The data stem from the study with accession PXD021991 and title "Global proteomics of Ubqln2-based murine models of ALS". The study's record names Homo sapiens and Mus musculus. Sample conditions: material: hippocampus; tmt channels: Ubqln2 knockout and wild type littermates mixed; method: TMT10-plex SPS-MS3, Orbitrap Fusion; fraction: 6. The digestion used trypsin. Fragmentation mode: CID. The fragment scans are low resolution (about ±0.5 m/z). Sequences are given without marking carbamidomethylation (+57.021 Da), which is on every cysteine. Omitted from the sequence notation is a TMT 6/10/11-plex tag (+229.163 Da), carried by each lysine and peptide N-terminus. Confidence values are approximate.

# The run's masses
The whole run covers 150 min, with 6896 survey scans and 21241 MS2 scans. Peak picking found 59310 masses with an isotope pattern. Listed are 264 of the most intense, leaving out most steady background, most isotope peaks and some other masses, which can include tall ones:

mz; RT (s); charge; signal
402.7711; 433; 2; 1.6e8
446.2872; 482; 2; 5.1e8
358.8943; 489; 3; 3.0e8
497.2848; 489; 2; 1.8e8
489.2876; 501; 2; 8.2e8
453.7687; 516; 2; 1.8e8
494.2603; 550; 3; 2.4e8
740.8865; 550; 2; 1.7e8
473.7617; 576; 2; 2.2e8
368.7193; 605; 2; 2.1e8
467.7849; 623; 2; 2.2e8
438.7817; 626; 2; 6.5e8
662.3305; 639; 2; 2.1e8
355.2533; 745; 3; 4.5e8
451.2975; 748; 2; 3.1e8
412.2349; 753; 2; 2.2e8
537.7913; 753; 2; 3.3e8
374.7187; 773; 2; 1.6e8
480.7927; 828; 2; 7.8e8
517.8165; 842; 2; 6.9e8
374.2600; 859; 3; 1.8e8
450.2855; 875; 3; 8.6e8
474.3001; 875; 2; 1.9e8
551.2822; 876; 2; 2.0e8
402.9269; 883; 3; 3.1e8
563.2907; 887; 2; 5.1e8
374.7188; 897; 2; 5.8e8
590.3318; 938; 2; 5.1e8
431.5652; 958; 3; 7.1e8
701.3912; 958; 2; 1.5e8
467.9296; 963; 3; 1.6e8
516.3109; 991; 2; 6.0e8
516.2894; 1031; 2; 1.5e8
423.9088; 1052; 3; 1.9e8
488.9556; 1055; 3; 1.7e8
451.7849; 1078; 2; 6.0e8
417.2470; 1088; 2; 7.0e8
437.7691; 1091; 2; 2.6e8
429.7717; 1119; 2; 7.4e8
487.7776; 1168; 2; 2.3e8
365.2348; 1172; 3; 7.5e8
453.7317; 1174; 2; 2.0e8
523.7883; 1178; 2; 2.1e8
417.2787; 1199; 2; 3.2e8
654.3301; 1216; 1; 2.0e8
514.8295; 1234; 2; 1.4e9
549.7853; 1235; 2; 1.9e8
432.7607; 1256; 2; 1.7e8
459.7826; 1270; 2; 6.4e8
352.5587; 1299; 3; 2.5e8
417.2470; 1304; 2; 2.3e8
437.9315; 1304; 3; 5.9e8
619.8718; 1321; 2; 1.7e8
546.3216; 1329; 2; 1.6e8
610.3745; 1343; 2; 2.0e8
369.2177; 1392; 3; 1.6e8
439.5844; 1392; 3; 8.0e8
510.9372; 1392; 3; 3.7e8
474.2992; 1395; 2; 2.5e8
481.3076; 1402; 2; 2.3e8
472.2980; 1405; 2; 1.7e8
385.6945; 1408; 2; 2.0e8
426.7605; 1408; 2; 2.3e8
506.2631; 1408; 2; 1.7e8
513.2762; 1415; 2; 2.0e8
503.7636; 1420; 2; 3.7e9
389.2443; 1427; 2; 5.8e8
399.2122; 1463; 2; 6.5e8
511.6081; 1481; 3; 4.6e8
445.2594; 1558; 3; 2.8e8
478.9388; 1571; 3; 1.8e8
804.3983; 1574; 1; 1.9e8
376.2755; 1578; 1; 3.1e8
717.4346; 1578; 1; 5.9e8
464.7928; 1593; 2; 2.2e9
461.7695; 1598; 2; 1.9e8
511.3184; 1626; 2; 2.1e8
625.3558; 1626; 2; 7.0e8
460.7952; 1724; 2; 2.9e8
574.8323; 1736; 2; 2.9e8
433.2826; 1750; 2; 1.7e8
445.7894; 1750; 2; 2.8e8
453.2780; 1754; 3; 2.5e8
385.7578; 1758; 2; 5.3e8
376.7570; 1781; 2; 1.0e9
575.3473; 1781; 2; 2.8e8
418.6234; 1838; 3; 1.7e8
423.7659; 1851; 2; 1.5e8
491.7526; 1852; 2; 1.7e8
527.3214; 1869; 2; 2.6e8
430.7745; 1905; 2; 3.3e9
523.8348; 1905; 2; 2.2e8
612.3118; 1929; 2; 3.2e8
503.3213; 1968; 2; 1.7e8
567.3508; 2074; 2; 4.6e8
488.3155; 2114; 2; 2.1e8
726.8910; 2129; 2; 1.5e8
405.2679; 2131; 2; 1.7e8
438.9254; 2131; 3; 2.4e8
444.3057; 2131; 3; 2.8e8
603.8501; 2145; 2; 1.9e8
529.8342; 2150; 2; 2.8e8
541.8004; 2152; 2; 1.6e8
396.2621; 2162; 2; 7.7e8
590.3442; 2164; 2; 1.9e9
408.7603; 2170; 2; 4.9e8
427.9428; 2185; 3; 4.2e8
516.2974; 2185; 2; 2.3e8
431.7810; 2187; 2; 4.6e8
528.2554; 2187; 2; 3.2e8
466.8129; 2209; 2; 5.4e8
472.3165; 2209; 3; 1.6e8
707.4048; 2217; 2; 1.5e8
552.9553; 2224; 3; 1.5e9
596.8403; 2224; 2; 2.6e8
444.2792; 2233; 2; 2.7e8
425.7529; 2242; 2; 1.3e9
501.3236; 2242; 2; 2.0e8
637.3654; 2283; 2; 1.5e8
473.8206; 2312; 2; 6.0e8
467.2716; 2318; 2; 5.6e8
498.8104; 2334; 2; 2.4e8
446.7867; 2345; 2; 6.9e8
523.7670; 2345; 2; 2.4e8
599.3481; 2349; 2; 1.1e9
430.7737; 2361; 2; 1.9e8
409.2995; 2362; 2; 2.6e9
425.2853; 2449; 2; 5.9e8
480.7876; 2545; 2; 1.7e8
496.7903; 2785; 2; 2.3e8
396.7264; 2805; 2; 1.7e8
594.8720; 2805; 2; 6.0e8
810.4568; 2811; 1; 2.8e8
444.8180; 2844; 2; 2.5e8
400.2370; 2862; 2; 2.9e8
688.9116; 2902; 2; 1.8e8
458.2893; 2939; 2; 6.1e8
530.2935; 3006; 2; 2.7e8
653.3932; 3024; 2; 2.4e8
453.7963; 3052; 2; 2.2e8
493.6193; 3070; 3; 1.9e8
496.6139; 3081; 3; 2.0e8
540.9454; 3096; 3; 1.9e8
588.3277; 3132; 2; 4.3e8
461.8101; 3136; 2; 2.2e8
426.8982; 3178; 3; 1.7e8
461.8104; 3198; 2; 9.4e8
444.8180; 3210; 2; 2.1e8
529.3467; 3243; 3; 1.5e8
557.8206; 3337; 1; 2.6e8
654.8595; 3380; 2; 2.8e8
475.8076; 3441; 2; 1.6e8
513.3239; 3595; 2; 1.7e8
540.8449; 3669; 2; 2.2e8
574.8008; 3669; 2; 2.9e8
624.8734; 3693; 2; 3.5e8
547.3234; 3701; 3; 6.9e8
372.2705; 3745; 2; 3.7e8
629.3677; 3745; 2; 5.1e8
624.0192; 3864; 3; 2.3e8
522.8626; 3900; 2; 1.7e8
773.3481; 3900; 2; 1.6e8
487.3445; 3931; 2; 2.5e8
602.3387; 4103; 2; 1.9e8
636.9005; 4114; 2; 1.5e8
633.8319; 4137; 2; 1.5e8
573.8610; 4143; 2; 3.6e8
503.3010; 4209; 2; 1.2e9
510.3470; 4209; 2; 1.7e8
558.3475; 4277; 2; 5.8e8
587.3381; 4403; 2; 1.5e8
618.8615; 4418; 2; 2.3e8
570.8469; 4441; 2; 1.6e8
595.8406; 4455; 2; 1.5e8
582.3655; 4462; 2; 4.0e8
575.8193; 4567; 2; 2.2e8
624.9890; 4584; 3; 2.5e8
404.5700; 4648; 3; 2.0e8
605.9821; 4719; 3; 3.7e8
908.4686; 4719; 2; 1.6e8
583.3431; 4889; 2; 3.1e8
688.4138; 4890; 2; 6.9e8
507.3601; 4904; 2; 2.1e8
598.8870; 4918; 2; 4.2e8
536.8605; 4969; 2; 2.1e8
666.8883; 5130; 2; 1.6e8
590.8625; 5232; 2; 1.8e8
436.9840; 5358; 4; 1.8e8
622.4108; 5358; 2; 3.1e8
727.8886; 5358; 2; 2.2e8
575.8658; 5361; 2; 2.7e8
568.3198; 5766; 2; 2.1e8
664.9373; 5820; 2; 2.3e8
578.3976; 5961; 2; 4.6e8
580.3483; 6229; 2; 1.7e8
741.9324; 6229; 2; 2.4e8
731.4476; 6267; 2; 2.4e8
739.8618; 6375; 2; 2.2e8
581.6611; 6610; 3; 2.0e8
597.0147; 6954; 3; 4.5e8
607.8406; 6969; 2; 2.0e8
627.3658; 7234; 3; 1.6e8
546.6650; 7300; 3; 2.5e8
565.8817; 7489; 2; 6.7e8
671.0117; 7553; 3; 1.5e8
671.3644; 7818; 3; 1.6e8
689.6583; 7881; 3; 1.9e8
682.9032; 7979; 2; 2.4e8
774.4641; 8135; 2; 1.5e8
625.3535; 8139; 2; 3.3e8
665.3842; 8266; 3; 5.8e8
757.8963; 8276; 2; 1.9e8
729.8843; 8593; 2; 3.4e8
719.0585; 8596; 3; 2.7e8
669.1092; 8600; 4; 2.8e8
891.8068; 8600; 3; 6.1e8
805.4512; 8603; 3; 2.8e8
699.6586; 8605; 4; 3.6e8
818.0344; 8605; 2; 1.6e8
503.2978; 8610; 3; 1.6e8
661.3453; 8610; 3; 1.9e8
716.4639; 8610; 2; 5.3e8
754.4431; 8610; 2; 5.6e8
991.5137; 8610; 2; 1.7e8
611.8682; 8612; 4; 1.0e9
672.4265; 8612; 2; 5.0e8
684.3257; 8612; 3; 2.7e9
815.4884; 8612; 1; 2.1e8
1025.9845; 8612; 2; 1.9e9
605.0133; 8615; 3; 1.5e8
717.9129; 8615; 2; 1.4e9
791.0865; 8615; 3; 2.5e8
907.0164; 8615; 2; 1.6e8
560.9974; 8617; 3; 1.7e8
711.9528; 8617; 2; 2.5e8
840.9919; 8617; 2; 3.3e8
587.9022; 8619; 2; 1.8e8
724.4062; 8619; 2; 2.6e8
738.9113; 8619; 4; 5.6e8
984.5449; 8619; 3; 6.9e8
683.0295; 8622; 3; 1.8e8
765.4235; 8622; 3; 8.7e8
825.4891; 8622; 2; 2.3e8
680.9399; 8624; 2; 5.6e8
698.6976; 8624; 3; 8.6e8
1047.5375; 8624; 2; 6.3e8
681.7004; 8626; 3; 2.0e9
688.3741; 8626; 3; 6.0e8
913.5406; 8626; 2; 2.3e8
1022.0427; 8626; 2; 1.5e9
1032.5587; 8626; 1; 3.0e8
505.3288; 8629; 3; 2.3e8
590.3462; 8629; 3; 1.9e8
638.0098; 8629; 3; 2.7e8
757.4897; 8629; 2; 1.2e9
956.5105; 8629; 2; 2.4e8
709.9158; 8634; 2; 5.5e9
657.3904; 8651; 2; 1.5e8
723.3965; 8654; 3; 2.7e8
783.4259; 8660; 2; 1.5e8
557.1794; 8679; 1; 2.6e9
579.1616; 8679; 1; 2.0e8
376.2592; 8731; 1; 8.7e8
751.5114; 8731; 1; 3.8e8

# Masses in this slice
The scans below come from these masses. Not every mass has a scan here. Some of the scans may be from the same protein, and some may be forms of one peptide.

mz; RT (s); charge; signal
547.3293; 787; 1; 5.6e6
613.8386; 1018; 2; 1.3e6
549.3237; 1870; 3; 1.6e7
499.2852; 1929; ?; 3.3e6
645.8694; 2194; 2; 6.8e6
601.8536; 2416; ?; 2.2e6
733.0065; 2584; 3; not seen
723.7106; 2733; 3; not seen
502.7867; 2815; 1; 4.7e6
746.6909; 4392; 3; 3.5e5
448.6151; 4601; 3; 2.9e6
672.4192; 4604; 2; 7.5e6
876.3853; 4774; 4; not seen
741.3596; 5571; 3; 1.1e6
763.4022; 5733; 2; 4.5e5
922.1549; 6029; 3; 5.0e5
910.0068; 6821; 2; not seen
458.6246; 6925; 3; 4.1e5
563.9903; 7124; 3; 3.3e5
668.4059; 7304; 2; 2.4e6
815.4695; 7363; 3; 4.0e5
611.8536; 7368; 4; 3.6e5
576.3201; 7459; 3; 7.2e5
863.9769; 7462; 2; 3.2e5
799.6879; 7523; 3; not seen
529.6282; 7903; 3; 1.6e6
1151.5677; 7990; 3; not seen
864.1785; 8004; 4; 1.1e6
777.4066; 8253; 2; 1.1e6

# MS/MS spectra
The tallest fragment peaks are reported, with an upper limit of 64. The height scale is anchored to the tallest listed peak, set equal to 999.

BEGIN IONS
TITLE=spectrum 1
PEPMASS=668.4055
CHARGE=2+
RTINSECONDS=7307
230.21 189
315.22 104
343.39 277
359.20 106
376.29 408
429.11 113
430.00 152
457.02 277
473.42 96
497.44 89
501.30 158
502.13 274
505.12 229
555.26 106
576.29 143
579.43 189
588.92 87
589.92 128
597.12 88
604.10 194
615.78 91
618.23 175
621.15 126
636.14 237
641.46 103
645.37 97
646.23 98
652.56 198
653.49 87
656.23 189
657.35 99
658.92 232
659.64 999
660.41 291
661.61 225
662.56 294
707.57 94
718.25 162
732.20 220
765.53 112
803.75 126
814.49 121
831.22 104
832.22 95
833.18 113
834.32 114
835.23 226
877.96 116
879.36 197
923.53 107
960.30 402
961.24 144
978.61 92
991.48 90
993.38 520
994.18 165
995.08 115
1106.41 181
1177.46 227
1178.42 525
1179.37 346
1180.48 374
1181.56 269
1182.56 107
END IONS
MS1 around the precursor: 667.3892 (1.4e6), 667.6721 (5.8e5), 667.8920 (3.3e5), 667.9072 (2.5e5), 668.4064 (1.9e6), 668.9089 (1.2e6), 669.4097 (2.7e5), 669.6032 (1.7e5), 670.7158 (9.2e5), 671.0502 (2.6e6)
Possible peptides:
  LNFNLEK (confidence 0.99)
From: Mitochondrial calcium uniporter regulator 1 (Mcur1, Q9CXD6)
Peak identities: 315.22 a1, 376.29 y1, 429.11 a2, 457.02 b2, 505.12 y2, 576.29 a3, 604.10 b3, 618.23 y3, 659.64 parent-18^2, 718.25 b4, 732.20 y4, 831.22 b5, 879.36 y5, 960.30 b6, 961.24 b6 13C, 993.38 y6

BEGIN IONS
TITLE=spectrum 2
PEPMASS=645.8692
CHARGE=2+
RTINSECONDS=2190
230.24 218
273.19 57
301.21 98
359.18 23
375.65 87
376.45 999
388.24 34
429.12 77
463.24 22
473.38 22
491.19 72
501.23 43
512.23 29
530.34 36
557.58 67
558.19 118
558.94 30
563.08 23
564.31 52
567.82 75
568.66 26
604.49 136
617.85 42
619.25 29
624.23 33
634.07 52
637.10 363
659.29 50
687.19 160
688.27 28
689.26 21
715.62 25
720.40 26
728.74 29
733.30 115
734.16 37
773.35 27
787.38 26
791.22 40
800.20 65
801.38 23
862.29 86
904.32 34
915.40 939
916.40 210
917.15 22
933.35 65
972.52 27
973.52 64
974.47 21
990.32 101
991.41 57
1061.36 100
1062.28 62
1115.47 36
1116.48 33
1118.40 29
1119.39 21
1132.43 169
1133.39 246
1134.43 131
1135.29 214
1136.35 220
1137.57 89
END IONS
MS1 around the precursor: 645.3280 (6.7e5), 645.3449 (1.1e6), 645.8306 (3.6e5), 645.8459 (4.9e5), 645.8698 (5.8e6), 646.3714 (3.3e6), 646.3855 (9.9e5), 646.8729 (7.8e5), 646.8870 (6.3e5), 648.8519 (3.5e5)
Possible peptides:
  AQEELDK (confidence 0.90)
  AQEEIDK (confidence 0.05)
From: Brain-enriched guanylate kinase-associated protein (Begain, Q68EF6) (or a close relative)
Peak identities (first sequence): 273.19 a1, 301.21 b1, 359.18 y1-17, 376.45 y1, 429.12 b2, 491.19 y2, 530.34 a3, 558.19 b3, 604.49 y3, 637.10 parent-18^2, 659.29 a4, 687.19 b4, 688.27 b4 13C, 733.30 y4, 734.16 y4 13C, 800.20 b5, 801.38 b5 13C, 862.29 y5, 915.40 b6, 916.40 b6 13C, 972.52 y6-18, 990.32 y6, 991.41 y6 13C

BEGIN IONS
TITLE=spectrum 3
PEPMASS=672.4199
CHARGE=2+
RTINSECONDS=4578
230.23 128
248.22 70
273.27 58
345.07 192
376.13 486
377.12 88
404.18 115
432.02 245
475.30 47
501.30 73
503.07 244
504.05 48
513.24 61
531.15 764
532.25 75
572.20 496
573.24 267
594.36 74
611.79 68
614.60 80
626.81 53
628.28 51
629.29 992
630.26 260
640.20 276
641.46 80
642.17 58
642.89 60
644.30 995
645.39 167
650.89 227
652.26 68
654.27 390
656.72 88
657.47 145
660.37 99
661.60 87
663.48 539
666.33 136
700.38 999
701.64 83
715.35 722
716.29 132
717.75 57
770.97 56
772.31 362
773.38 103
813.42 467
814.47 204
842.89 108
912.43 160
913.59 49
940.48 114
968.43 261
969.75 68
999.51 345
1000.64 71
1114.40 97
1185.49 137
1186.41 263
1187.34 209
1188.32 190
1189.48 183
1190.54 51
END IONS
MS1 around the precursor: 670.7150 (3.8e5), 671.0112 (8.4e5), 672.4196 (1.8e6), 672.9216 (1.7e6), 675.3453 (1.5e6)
Possible peptides:
  DSVIAGPVK (confidence 0.99)
From: Coronin-2A (Coro2a, Q8C0P5)
Peak identities: 345.07 b1, 376.13 y1, 377.12 y1 13C, 404.18 a2, 432.02 b2, 475.30 y2, 503.07 a3, 513.24 b3-18, 531.15 b3, 532.25 b3 13C, 572.20 y3, 629.29 y4, 630.26 y4 13C, 644.30 b4, 645.39 b4 13C, 663.48 parent-18^2, 700.38 y5, 715.35 b5, 716.29 b5 13C, 772.31 b6, 773.38 b6 13C, 813.42 y6, 814.47 y6 13C, 912.43 y7, 913.59 y7 13C, 940.48 a8, 968.43 b8, 999.51 y8, 1000.64 y8 13C

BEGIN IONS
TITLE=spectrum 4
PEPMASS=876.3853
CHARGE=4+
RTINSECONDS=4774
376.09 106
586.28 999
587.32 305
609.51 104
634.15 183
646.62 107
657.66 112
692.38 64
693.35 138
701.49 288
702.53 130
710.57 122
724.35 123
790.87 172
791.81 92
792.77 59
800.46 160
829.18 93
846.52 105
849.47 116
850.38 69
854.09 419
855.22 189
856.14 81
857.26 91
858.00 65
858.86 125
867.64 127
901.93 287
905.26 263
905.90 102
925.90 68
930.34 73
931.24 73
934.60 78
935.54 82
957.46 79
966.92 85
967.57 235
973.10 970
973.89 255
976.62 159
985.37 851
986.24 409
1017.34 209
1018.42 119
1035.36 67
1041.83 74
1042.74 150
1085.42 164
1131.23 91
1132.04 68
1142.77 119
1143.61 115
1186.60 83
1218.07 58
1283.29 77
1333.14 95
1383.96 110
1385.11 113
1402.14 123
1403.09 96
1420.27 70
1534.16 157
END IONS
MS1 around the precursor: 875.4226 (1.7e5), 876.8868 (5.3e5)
Possible peptides:
  CEN[+0.9840]GYYNSDSICTQCECHGHVDPIK (confidence 0.95)
From: Multiple epidermal growth factor-like domains protein 9 (Megf9, Q8BH27)
Peak identities: 376.09 y1, 586.28 y3, 587.32 y3 13C, 634.15 b3, 701.49 y4, 702.53 y4 13C, 790.87 y11^2, 800.46 y5, 901.93 b20^3, 905.26 y13^2, 934.60 b21^3, 973.10 b22^3, 985.37 y14^2, 1017.34 b6, 1018.42 b6 13C, 1085.42 y16^2, 1131.23 b7, 1132.04 b7 13C, 1186.60 y18^2 or b17^2, 1283.29 b19^2

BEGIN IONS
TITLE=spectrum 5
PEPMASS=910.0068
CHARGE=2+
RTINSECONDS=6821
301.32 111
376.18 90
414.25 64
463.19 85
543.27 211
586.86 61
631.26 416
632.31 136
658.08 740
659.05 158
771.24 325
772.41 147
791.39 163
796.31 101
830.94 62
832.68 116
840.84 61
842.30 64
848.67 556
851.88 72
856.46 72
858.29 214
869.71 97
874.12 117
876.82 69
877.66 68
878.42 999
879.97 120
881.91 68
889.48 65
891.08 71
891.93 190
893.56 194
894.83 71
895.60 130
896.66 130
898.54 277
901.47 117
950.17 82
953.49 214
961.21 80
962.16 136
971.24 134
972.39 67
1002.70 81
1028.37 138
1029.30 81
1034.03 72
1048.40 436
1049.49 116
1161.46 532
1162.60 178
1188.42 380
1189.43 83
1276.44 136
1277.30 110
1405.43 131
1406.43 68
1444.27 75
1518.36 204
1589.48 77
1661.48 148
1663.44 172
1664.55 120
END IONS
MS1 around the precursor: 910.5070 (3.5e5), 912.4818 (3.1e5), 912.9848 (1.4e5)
Possible peptides:
  AIEDISLGCPASK (confidence 0.99)
From: Sprouty-related, EVH1 domain-containing protein 1 (Spred1, Q924S8)
Peak identities: 376.18 y1, 414.25 b2, 463.19 y2, 543.27 b3, 631.26 y4, 632.31 y4 13C, 658.08 b4, 659.05 b4 13C, 771.24 b5, 772.41 b5 13C, 791.39 y5, 858.29 b6, 961.21 y7, 971.24 b7, 972.39 b7 13C, 1028.37 b8, 1029.30 b8 13C, 1048.40 y8, 1049.49 y8 13C, 1161.46 y9, 1162.60 y9 13C, 1188.42 b9, 1189.43 b9 13C, 1276.44 y10, 1277.30 y10 13C, 1405.43 y11, 1406.43 y11 13C

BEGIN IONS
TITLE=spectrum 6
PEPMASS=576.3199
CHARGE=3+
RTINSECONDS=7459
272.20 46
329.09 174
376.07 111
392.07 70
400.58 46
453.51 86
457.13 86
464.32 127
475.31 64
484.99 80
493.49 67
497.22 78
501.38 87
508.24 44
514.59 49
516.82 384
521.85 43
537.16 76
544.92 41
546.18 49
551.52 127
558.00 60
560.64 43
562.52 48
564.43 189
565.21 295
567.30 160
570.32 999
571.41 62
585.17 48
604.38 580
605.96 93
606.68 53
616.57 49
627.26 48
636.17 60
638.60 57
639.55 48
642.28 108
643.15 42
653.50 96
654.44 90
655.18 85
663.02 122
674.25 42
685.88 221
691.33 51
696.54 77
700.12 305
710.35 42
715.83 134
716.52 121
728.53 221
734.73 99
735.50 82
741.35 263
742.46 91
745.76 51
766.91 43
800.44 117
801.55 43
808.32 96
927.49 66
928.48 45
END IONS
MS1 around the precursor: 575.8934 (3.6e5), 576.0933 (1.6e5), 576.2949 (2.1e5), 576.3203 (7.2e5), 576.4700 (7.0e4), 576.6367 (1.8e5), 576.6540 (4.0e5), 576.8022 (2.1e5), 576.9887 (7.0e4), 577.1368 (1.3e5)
Possible peptides:
  GILEVWNTQQGPR (confidence 0.99)
From: Rab3 GTPase-activating protein non-catalytic subunit (Rab3gap2, Q8BMG7)
Peak identities: 272.20 y2, 329.09 y3, 400.58 y7^2, 457.13 y4, 464.32 b6^2, 567.30 y5-18, 570.32 parent-18^3, 585.17 y5, 642.28 b4, 643.15 b4 13C, 700.12 b10^2, 728.53 b11^2, 741.35 b5, 742.46 b5 13C, 800.44 y7, 801.55 y7 13C, 927.49 b6, 928.48 b6 13C

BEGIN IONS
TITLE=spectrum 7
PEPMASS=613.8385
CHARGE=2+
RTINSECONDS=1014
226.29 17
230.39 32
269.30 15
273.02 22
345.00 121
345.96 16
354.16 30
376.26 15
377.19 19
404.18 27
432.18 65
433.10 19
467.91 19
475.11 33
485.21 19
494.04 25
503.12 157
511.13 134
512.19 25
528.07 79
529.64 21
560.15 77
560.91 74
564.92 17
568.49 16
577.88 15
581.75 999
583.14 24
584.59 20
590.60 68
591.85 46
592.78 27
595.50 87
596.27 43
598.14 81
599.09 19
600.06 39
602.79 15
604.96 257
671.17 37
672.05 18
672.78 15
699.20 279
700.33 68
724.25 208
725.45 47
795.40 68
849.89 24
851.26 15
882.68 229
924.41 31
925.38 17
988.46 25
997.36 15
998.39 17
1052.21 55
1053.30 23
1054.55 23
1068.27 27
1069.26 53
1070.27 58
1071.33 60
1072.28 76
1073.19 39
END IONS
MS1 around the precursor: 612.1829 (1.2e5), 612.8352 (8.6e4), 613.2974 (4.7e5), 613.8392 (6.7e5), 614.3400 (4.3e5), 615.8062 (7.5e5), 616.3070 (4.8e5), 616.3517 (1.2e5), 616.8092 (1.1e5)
Possible peptides:
  DSAPVPQQR (confidence 0.99)
From: Biorientation of chromosomes in cell division protein 1-like 1 (Bod1l, E9Q6J5)
Peak identities: 345.00 b1, 404.18 a2, 432.18 b2, 433.10 b2 13C, 475.11 a3, 503.12 b3, 511.13 y4-17, 512.19 y4-17 13C, 528.07 y4, 600.06 b4, 604.96 parent-18^2, 699.20 b5, 700.33 b5 13C, 724.25 y6, 725.45 y6 13C, 795.40 y7, 924.41 b7, 925.38 b7 13C

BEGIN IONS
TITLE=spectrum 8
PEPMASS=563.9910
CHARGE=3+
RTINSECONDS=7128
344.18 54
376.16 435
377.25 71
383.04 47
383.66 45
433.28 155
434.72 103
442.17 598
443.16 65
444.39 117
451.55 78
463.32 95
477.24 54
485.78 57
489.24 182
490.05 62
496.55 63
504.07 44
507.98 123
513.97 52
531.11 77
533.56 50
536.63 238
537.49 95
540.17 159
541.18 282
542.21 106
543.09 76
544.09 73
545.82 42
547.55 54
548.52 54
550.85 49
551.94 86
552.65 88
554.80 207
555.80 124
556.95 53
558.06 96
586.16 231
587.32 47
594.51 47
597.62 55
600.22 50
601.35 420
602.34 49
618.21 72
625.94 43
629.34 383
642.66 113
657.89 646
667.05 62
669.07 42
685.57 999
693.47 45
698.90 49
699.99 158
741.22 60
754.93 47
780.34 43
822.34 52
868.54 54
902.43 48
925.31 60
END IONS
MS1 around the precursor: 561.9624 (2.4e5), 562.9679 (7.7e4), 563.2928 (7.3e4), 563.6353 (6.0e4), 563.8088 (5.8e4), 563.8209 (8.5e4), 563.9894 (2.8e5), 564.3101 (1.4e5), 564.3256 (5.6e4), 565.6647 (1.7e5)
Possible peptides:
  NPEGQLGFELK (confidence 0.99)
From: Membrane-associated guanylate kinase, WW and PDZ domain-containing protein 2 (Magi2, Q9WVQ1)
Peak identities: 344.18 b1, 376.16 y1, 377.25 y1 13C, 434.72 b6^2, 463.32 b7^2, 489.24 y2, 490.05 y2 13C, 536.63 b8^2, 551.94 y8-18^2, 558.06 parent-18^3, 601.35 b9^2, 657.89 b10^2, 868.54 b6

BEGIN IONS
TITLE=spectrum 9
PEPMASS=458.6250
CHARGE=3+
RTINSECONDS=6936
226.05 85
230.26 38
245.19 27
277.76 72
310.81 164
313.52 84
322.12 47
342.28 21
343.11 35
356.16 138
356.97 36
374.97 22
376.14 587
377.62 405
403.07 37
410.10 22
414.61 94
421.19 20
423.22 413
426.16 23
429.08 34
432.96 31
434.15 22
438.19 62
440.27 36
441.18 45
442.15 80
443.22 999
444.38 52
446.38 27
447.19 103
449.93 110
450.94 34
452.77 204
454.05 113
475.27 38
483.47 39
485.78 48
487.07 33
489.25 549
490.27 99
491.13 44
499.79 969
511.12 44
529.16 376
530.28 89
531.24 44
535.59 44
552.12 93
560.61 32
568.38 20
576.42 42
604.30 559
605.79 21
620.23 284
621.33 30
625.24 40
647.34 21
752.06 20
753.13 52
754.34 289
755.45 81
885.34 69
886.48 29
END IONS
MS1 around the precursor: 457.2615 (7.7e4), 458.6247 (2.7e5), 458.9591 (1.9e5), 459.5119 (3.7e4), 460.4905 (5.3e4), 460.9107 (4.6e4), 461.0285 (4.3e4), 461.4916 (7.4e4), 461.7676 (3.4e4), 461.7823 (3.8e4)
Possible peptides:
  VTVPQMIK (confidence 0.99)
From: Ras-specific guanine nucleotide-releasing factor 1 (Rasgrf1, P27671)
Peak identities: 310.81 y3^2, 313.52 b4^2, 376.14 y1, 377.62 b5^2, 414.61 y5-17^2 or y5-18^2, 423.22 y5^2, 443.22 b6^2, 452.77 parent-18^3, 489.25 y2, 490.27 y2 13C, 499.79 b7^2, 529.16 b3, 530.28 b3 13C, 620.23 y3, 621.33 y3 13C, 754.34 b5, 755.45 b5 13C, 885.34 b6, 886.48 b6 13C

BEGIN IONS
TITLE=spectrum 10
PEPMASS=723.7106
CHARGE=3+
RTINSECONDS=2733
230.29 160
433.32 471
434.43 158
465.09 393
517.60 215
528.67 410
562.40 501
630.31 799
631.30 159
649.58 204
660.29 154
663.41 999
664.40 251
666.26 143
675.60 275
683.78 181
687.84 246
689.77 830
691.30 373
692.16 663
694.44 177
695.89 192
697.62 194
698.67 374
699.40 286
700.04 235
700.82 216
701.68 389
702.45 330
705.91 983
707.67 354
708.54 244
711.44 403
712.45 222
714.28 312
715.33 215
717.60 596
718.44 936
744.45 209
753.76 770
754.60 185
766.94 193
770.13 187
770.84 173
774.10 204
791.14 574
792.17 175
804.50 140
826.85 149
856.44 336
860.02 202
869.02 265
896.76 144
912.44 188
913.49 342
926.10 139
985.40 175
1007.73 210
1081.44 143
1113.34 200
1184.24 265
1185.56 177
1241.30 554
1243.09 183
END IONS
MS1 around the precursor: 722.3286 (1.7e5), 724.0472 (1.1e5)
Possible peptides:
  ASLEPEQEAGHQTEGK (confidence 0.99)
From: Cell growth regulator with EF hand domain protein 1 (Cgref1, Q8R1U2)
Peak identities: 433.32 y2, 434.43 y2 13C, 528.67 y8^2, 562.40 y3, 630.31 b4, 631.30 b4 13C, 663.41 y4, 664.40 y4 13C, 689.77 b11^2, 699.40 a5, 717.60 parent-18^3, 753.76 b12^2, 770.84 y12^2, 804.50 b13^2, 856.44 b6, 860.02 b14-18^2, 869.02 b14^2, 926.10 y15-18^2, 985.40 y7, 1185.56 y9

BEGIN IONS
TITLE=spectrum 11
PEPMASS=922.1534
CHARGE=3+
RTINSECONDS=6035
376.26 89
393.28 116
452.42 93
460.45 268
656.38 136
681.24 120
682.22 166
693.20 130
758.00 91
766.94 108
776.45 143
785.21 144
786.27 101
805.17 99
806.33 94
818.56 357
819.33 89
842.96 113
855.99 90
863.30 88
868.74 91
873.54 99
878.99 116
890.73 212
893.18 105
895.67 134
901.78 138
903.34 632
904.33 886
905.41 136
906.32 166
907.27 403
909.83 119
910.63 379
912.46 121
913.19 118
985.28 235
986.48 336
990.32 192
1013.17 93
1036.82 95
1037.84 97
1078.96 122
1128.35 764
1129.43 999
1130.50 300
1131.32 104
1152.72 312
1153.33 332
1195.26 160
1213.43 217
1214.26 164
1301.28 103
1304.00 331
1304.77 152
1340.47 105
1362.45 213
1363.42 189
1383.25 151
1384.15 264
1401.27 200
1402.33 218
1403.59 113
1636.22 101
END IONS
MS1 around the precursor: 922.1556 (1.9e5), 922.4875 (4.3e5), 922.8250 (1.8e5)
Possible peptides:
  TEPVEAEVESTPHPQ[+0.9840]PLSTEK (confidence 0.80)
  TEPVEAEVESTPHPQPLSTEK at M+1 (confidence 0.05)
From: Band 4.1-like protein 3 (Epb41l3, Q9WV92)
Peak identities (first sequence): 682.22 y10^2, 693.20 y4, 776.45 y12^2, 785.21 b5, 806.33 y5, 818.56 b13^2, 890.73 y14^2, 903.34 y6, 985.28 b7, 990.32 y16^2, 1036.82 b17^2, 1129.43 y8, 1153.33 y19^2, 1213.43 b9, 1214.26 b9 13C

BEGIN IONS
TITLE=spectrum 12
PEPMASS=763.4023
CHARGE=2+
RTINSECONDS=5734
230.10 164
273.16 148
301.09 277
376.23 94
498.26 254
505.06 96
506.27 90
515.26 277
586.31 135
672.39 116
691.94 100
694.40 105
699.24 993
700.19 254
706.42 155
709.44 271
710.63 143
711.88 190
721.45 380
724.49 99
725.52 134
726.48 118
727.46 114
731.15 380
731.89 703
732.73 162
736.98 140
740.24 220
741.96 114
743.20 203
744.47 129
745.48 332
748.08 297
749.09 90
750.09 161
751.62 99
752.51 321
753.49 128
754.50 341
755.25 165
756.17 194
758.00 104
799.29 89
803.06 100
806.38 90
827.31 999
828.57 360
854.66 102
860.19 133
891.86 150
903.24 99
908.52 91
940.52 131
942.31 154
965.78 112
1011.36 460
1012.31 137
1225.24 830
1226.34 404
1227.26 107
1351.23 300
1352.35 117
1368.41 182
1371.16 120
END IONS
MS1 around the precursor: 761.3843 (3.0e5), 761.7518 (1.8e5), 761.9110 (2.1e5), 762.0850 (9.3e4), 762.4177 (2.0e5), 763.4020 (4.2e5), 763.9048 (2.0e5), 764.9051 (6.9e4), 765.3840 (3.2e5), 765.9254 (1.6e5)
Possible peptides:
  APWQDLAPQDR (confidence 0.99)
From: Uncharacterized protein C15orf61 homolog (Q0VG49)
Peak identities: 273.16 a1, 301.09 b1, 515.26 y4, 586.31 y5, 694.40 b4-18, 699.24 y6, 700.19 y6 13C, 754.50 parent-18^2, 827.31 b5, 940.52 b6, 942.31 y8, 1011.36 b7, 1012.31 b7 13C, 1225.24 y10, 1226.34 y10 13C

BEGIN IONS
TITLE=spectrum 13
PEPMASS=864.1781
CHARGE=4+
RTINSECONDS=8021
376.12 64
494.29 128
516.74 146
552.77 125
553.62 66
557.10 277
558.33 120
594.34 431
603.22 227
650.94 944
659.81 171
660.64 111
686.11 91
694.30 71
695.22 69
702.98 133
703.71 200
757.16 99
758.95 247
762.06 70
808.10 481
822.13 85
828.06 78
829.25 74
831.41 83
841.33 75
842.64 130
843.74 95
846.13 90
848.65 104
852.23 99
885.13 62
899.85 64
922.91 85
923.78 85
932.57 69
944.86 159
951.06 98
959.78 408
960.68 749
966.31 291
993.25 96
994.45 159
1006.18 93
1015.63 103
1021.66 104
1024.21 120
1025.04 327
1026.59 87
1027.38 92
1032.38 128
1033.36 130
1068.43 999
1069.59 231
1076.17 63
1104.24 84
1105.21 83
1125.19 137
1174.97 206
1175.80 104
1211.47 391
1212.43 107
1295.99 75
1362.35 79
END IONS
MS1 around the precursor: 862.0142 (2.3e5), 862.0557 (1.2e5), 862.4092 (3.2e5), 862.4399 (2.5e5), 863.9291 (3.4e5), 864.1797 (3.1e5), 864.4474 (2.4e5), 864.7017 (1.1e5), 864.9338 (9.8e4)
Possible peptides:
  SDTQQSEVTLSEPSVLSSTSQFQAEPVEGR at M+1 (confidence 0.90)
From: Isoform 3 of Ankyrin-2 (Ank2, Q8C8R3-3) (or a close relative)
Peak identities: 516.74 y9^2, 557.10 y5, 686.11 y6, 757.16 y7, 762.06 y14^2, 959.78 y18^2, 966.31 b16^2, 1015.63 y19-18^2 or y9-17, 1032.38 y9, 1068.43 y20^2, 1174.97 y22^2, 1211.47 b21^2

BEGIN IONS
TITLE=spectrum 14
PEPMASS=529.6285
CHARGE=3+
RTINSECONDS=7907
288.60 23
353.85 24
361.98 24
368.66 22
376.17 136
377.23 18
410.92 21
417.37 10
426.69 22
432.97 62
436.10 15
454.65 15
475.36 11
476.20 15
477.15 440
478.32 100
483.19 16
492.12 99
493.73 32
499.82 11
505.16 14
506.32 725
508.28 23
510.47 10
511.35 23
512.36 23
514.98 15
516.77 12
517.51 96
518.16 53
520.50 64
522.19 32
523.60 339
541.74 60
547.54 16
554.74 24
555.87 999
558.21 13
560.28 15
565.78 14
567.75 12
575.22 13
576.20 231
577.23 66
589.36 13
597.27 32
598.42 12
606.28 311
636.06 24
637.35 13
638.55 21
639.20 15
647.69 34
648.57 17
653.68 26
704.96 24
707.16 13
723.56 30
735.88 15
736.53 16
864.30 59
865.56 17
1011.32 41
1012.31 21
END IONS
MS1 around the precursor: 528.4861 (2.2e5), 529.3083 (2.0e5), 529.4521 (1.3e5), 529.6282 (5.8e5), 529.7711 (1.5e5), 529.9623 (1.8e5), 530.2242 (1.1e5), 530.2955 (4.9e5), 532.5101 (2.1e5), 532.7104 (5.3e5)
Possible peptides:
  DMLM[+15.9949]QFVTK (confidence 0.75)
  DM[+15.9949]LMQFVTK (confidence 0.20)
From: Dynamin-1 (Dnm1, P39053)
Peak identities (first sequence): 288.60 y3^2, 368.66 b4^2, 376.17 y1, 377.23 y1 13C, 477.15 y2, 478.32 y2 13C, 506.32 b6^2, 523.60 parent-18^3, 555.87 b7^2, 576.20 y3, 577.23 y3 13C, 597.27 b8-18^2, 606.28 b8^2, 864.30 b5, 1011.32 b6, 1012.31 b6 13C

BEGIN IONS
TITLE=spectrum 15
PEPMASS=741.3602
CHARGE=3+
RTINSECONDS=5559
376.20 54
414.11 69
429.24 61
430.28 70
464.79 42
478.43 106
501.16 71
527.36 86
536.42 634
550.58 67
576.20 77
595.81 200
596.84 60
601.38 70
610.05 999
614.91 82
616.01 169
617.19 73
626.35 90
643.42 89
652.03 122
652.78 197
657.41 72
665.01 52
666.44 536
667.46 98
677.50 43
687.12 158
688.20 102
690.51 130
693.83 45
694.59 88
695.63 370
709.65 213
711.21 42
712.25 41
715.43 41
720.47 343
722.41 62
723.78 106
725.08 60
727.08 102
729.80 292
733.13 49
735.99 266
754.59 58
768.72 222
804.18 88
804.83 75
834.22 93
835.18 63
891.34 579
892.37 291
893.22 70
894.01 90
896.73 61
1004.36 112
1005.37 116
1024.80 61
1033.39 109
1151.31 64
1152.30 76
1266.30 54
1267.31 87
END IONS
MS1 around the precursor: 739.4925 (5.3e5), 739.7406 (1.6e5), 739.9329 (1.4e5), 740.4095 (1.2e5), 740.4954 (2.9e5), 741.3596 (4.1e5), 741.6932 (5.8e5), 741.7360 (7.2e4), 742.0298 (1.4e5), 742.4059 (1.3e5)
Possible peptides:
  MNTNHEDFIGFANAQQR (confidence 0.99)
From: Dynamin-1 (Dnm1, P39053)
Peak identities: 536.42 b7^2, 610.05 b8^2, 616.01 y5, 617.19 y5 13C, 666.44 b9^2, 687.12 y6, 694.59 b10^2, 768.72 b11^2, 804.18 b12^2, 834.22 y7, 835.18 y7 13C, 891.34 y8, 892.37 y8 13C, 1004.36 y9, 1151.31 y10, 1266.30 y11

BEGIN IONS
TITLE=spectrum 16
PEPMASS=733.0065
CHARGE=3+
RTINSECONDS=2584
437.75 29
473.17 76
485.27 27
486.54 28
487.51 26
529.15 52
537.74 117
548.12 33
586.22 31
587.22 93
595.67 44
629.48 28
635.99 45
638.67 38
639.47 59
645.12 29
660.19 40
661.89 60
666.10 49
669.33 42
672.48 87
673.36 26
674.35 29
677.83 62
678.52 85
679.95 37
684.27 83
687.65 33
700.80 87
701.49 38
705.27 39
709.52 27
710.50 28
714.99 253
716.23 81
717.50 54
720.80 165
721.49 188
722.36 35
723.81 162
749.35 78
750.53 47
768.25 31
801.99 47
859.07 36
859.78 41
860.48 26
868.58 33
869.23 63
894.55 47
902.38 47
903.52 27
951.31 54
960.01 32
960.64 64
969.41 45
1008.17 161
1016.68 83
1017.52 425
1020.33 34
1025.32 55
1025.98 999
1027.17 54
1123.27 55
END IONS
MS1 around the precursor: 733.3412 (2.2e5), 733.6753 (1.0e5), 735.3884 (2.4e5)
Possible peptides:
  ALASETNGTDSN[+0.9840]GSNSSNIQ (confidence 0.60)
  ALASETN[+0.9840]GTDSNGSNSSNIQ (confidence 0.20)
From: Protein phosphatase 3 catalytic subunit alpha (Ppp3ca, P63328), if the peptide is right
Peak identities (first sequence): 485.27 b3, 537.74 b9^2, 548.12 y5, 1008.17 y10, 1016.68 b19-18^2, 1025.98 b19^2, 1123.27 y11

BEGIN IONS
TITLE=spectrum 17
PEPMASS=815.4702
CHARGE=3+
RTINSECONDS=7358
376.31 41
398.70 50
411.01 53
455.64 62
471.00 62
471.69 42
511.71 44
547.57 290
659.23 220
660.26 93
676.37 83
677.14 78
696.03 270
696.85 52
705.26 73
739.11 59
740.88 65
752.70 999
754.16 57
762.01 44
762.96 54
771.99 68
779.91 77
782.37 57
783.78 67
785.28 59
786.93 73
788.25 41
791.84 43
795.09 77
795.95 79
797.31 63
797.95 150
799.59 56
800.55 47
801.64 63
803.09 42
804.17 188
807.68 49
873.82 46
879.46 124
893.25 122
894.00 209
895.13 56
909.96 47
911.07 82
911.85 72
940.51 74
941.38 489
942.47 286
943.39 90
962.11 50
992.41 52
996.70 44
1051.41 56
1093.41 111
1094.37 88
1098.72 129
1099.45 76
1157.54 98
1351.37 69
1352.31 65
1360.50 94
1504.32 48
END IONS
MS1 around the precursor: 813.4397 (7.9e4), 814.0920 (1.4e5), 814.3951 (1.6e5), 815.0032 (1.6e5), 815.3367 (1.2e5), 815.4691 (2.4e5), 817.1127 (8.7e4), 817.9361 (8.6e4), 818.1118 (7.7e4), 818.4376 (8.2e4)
Possible peptides:
  NVESHLLAPAEIPGQPVSK (confidence 0.99)
From: Eukaryotic translation initiation factor 4E transporter (Eif4enif1, Q9EST3)
Peak identities: 398.70 b5^2, 511.71 b7^2, 547.57 b8^2, 659.23 y4 or b4, 676.37 y11^2, 696.03 b11^2, 752.70 b12^2, 893.25 b15^2 or y15^2, 941.38 y7, 942.47 y7 13C, 992.41 y17-18^2, 1093.41 b8, 1094.37 b8 13C

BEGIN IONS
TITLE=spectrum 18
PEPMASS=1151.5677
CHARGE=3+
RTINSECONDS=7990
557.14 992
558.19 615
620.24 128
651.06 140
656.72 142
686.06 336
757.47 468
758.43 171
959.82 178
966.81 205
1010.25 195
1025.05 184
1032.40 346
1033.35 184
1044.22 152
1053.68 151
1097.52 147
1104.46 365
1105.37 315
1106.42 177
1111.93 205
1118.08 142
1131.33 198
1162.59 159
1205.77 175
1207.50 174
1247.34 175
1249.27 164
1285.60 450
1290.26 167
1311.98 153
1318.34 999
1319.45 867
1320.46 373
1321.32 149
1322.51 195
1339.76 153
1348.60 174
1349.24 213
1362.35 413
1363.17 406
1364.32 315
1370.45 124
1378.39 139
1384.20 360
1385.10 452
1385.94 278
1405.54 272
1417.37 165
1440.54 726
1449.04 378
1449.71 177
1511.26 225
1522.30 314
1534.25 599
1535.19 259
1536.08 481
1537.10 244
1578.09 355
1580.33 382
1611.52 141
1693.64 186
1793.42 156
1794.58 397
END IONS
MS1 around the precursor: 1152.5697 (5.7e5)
Possible peptides:
  SDTQQSEVTLSEPSVLSSTSQFQAEPVEGR (confidence 0.90)
From: Isoform 3 of Ankyrin-2 (Ank2, Q8C8R3-3) (or a close relative)
Peak identities: 557.14 y5, 686.06 y6, 757.47 y7, 758.43 y7 13C, 959.82 y18^2, 1032.40 y9, 1033.35 y9 13C, 1104.46 b8, 1105.37 b8 13C, 1247.34 y11, 1318.34 b10, 1319.45 b10 13C, 1348.60 b23^2 or y12, 1384.20 b24^2, 1405.54 b11, 1449.04 b25^2, 1511.26 y28^2, 1522.30 y14, 1611.52 b28^2

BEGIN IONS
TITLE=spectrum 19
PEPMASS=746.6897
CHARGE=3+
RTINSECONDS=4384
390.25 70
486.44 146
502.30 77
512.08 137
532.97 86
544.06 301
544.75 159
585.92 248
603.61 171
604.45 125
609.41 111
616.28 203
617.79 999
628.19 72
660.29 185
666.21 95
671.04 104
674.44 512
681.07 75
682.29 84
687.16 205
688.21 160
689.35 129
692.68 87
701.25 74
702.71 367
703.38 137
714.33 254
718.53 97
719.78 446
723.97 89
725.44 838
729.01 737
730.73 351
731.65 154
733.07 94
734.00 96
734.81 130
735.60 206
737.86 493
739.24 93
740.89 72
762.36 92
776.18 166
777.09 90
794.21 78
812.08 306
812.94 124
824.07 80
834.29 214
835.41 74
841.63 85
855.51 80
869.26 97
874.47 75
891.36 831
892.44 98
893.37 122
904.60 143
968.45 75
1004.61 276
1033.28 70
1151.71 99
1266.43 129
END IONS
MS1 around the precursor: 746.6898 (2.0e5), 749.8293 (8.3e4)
Against scan 15, the neutral mass is about 15.99 Da heavier. The peaks in common include scan 15's y5, y6, y7, y8, y9, y10 and y11. Moved by the same mass, divided by the ion's charge: scan 15's b8^2 to 617.79, b9^2 to 674.44, b10^2 to 702.71, b12^2 to 812.08.
Possible peptides:
  M[+15.9949]NTNHEDFIGFANAQQR (confidence 0.99)
From: Dynamin-1 (Dnm1, P39053)
Peak identities: 502.30 y4, 616.28 y5, 617.79 b8^2, 674.44 b9^2, 687.16 y6, 702.71 b10^2, 740.89 parent-18^3, 776.18 b11^2, 812.08 b12^2, 824.07 y14^2, 834.29 y7, 835.41 y7 13C, 869.26 b13^2, 891.36 y8, 892.44 y8 13C, 904.60 b14^2, 968.45 b15^2, 1004.61 y9, 1151.71 y10, 1266.43 y11

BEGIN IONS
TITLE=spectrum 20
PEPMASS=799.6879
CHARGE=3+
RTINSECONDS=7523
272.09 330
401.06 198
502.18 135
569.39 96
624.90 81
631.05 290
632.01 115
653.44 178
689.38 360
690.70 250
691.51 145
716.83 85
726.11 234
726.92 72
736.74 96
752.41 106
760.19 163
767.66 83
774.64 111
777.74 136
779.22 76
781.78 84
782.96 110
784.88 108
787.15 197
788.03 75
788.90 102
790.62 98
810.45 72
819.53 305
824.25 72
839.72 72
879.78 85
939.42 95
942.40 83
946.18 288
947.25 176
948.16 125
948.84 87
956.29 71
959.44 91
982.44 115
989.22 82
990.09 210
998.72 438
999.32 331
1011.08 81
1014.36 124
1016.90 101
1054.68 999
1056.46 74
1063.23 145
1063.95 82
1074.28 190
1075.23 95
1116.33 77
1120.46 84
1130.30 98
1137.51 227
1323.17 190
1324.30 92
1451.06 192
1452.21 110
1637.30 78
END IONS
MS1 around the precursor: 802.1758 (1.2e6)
Possible peptides:
  TSSWEDDSWGAWEETEPR (confidence 0.99)
From: Rab3 GTPase-activating protein non-catalytic subunit (Rab3gap2, Q8BMG7)
Peak identities: 272.09 y2, 401.06 y3, 502.18 y4, 631.05 y5 or y10^2, 690.70 b10^2, 726.11 b11^2, 760.19 y6, 810.45 b12-18^2, 819.53 b12^2, 939.42 b14-18^2, 946.18 y7, 947.25 y7 13C, 948.84 b14^2, 990.09 y16^2 or b15-18^2, 998.72 b15^2, 1054.68 b16-18^2, 1056.46 y9-18, 1063.23 b16^2, 1074.28 y9, 1075.23 y9 13C, 1137.51 b8

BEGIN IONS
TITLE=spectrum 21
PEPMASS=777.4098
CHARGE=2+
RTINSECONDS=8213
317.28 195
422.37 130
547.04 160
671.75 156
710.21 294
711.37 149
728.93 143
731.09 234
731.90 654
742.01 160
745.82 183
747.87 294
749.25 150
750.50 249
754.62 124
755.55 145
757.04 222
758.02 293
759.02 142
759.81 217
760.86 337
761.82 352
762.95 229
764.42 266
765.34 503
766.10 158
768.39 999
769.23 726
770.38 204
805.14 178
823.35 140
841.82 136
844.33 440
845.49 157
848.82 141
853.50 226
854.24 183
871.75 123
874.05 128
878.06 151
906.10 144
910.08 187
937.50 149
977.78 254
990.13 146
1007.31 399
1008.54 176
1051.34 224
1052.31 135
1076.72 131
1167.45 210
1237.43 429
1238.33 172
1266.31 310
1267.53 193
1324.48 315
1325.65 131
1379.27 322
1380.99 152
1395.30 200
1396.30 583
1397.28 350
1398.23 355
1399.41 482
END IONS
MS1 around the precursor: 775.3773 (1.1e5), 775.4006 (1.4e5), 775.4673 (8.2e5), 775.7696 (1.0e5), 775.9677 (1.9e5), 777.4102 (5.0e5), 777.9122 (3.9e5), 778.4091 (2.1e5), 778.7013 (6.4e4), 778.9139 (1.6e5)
Possible peptides:
  SWNNLYCVLR (confidence 0.98)
From: Spectrin beta chain (Sptb, Q3UGX2)
Peak identities: 547.04 y4, 710.21 y5, 711.37 y5 13C, 731.09 b4, 768.39 parent-18^2, 823.35 y6, 844.33 b5, 845.49 b5 13C, 937.50 y7, 1007.31 b6, 1051.34 y8, 1052.31 y8 13C, 1167.45 b7, 1237.43 y9, 1238.33 y9 13C, 1266.31 b8

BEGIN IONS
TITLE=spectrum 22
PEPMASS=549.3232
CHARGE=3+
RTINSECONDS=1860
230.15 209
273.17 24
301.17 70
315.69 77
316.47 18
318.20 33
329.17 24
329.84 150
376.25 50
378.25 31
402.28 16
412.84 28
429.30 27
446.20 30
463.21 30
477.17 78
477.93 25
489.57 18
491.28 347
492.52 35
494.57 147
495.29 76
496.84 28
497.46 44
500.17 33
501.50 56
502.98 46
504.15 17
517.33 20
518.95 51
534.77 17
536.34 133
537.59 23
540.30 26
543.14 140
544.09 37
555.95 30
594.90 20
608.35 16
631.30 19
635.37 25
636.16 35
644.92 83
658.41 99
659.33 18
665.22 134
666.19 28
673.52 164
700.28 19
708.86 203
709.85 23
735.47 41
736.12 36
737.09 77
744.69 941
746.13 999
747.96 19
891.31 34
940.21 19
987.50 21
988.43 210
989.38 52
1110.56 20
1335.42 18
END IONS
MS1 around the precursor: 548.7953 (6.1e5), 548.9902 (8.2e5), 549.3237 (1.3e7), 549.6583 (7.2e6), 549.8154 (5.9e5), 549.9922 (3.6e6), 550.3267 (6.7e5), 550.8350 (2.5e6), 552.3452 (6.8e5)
Possible peptides:
  AKPPEECK (confidence 0.99)
From: Membrane-associated guanylate kinase, WW and PDZ domain-containing protein 2 (Magi2, Q9WVQ1)
Peak identities: 273.17 a1, 301.17 b1, 329.84 b2^2, 376.25 y1, 378.25 b3^2, 446.20 y5^2, 491.28 b5^2, 494.57 y6^2, 536.34 y2, 543.14 parent-18^3, 555.95 b6^2, 658.41 b2, 659.33 b2 13C, 665.22 y3, 666.19 y3 13C, 673.52 y7^2, 891.31 y5, 988.43 y6, 989.38 y6 13C, 1110.56 b6

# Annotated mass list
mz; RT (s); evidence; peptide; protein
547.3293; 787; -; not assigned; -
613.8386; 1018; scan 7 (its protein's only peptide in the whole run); DSAPVPQQR; Bod1l (rests on one peptide)
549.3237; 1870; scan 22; AKPPEECK; Magi2
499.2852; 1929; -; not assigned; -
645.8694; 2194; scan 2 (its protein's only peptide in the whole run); AQEELDK; Begain (or a close relative) (rests on one peptide)
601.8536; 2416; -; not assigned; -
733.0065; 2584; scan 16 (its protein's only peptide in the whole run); ALASETNGTDSN[+0.9840]GSNSSNIQ (uncertain); Ppp3ca, if the peptide is right (rests on one peptide)
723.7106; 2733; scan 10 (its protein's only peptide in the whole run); ASLEPEQEAGHQTEGK; Cgref1 (rests on one peptide)
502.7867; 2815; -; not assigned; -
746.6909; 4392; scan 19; M[+15.9949]NTNHEDFIGFANAQQR; Dnm1
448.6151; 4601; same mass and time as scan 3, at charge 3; DSVIAGPVK; Coro2a
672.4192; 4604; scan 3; DSVIAGPVK; Coro2a
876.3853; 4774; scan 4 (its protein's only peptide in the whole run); CEN[+0.9840]GYYNSDSICTQCECHGHVDPIK; Megf9 (rests on one peptide)
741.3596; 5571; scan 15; MNTNHEDFIGFANAQQR; Dnm1
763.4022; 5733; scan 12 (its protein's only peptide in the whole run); APWQDLAPQDR; Uncharacterized protein C15orf61 homolog (Q0VG49) (rests on one peptide)
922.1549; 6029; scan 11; TEPVEAEVESTPHPQ[+0.9840]PLSTEK (uncertain); Epb41l3
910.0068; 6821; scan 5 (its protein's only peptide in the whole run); AIEDISLGCPASK; Spred1 (rests on one peptide)
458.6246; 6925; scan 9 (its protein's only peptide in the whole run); VTVPQMIK; Rasgrf1 (rests on one peptide)
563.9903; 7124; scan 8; NPEGQLGFELK; Magi2
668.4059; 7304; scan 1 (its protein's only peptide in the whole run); LNFNLEK; Mcur1 (rests on one peptide)
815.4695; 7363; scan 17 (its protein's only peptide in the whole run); NVESHLLAPAEIPGQPVSK; Eif4enif1 (rests on one peptide)
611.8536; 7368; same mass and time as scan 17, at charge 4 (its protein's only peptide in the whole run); NVESHLLAPAEIPGQPVSK; Eif4enif1 (rests on one peptide)
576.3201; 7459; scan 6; GILEVWNTQQGPR; Rab3gap2
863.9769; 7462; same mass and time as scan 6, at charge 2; GILEVWNTQQGPR; Rab3gap2
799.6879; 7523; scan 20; TSSWEDDSWGAWEETEPR; Rab3gap2
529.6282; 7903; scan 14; DMLM[+15.9949]QFVTK (site uncertain); Dnm1
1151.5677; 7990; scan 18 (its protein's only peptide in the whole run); SDTQQSEVTLSEPSVLSSTSQFQAEPVEGR; Ank2 (or a close relative) (rests on one peptide)
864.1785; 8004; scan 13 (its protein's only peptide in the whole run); SDTQQSEVTLSEPSVLSSTSQFQAEPVEGR at M+1; Ank2 (or a close relative) (rests on one peptide)
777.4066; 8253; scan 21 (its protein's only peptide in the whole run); SWNNLYCVLR; Sptb (rests on one peptide)

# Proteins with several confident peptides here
- Scans 6 and 20: 2 peptides of Rab3 GTPase-activating protein non-catalytic subunit (Rab3gap2, Q8BMG7). These scans cover residues 40-57 and 471-483 of its 1366 residues.
- Scans 8 and 22: 2 peptides of Membrane-associated guanylate kinase, WW and PDZ domain-containing protein 2 (Magi2, Q9WVQ1). These scans cover residues 23-33 and 338-345 of its 1275 residues.
- Scans 14, 15 and 19: 2 peptides of Dynamin-1 (Dnm1, P39053). These scans cover residues 158-166 and 486-502 of its 867 residues.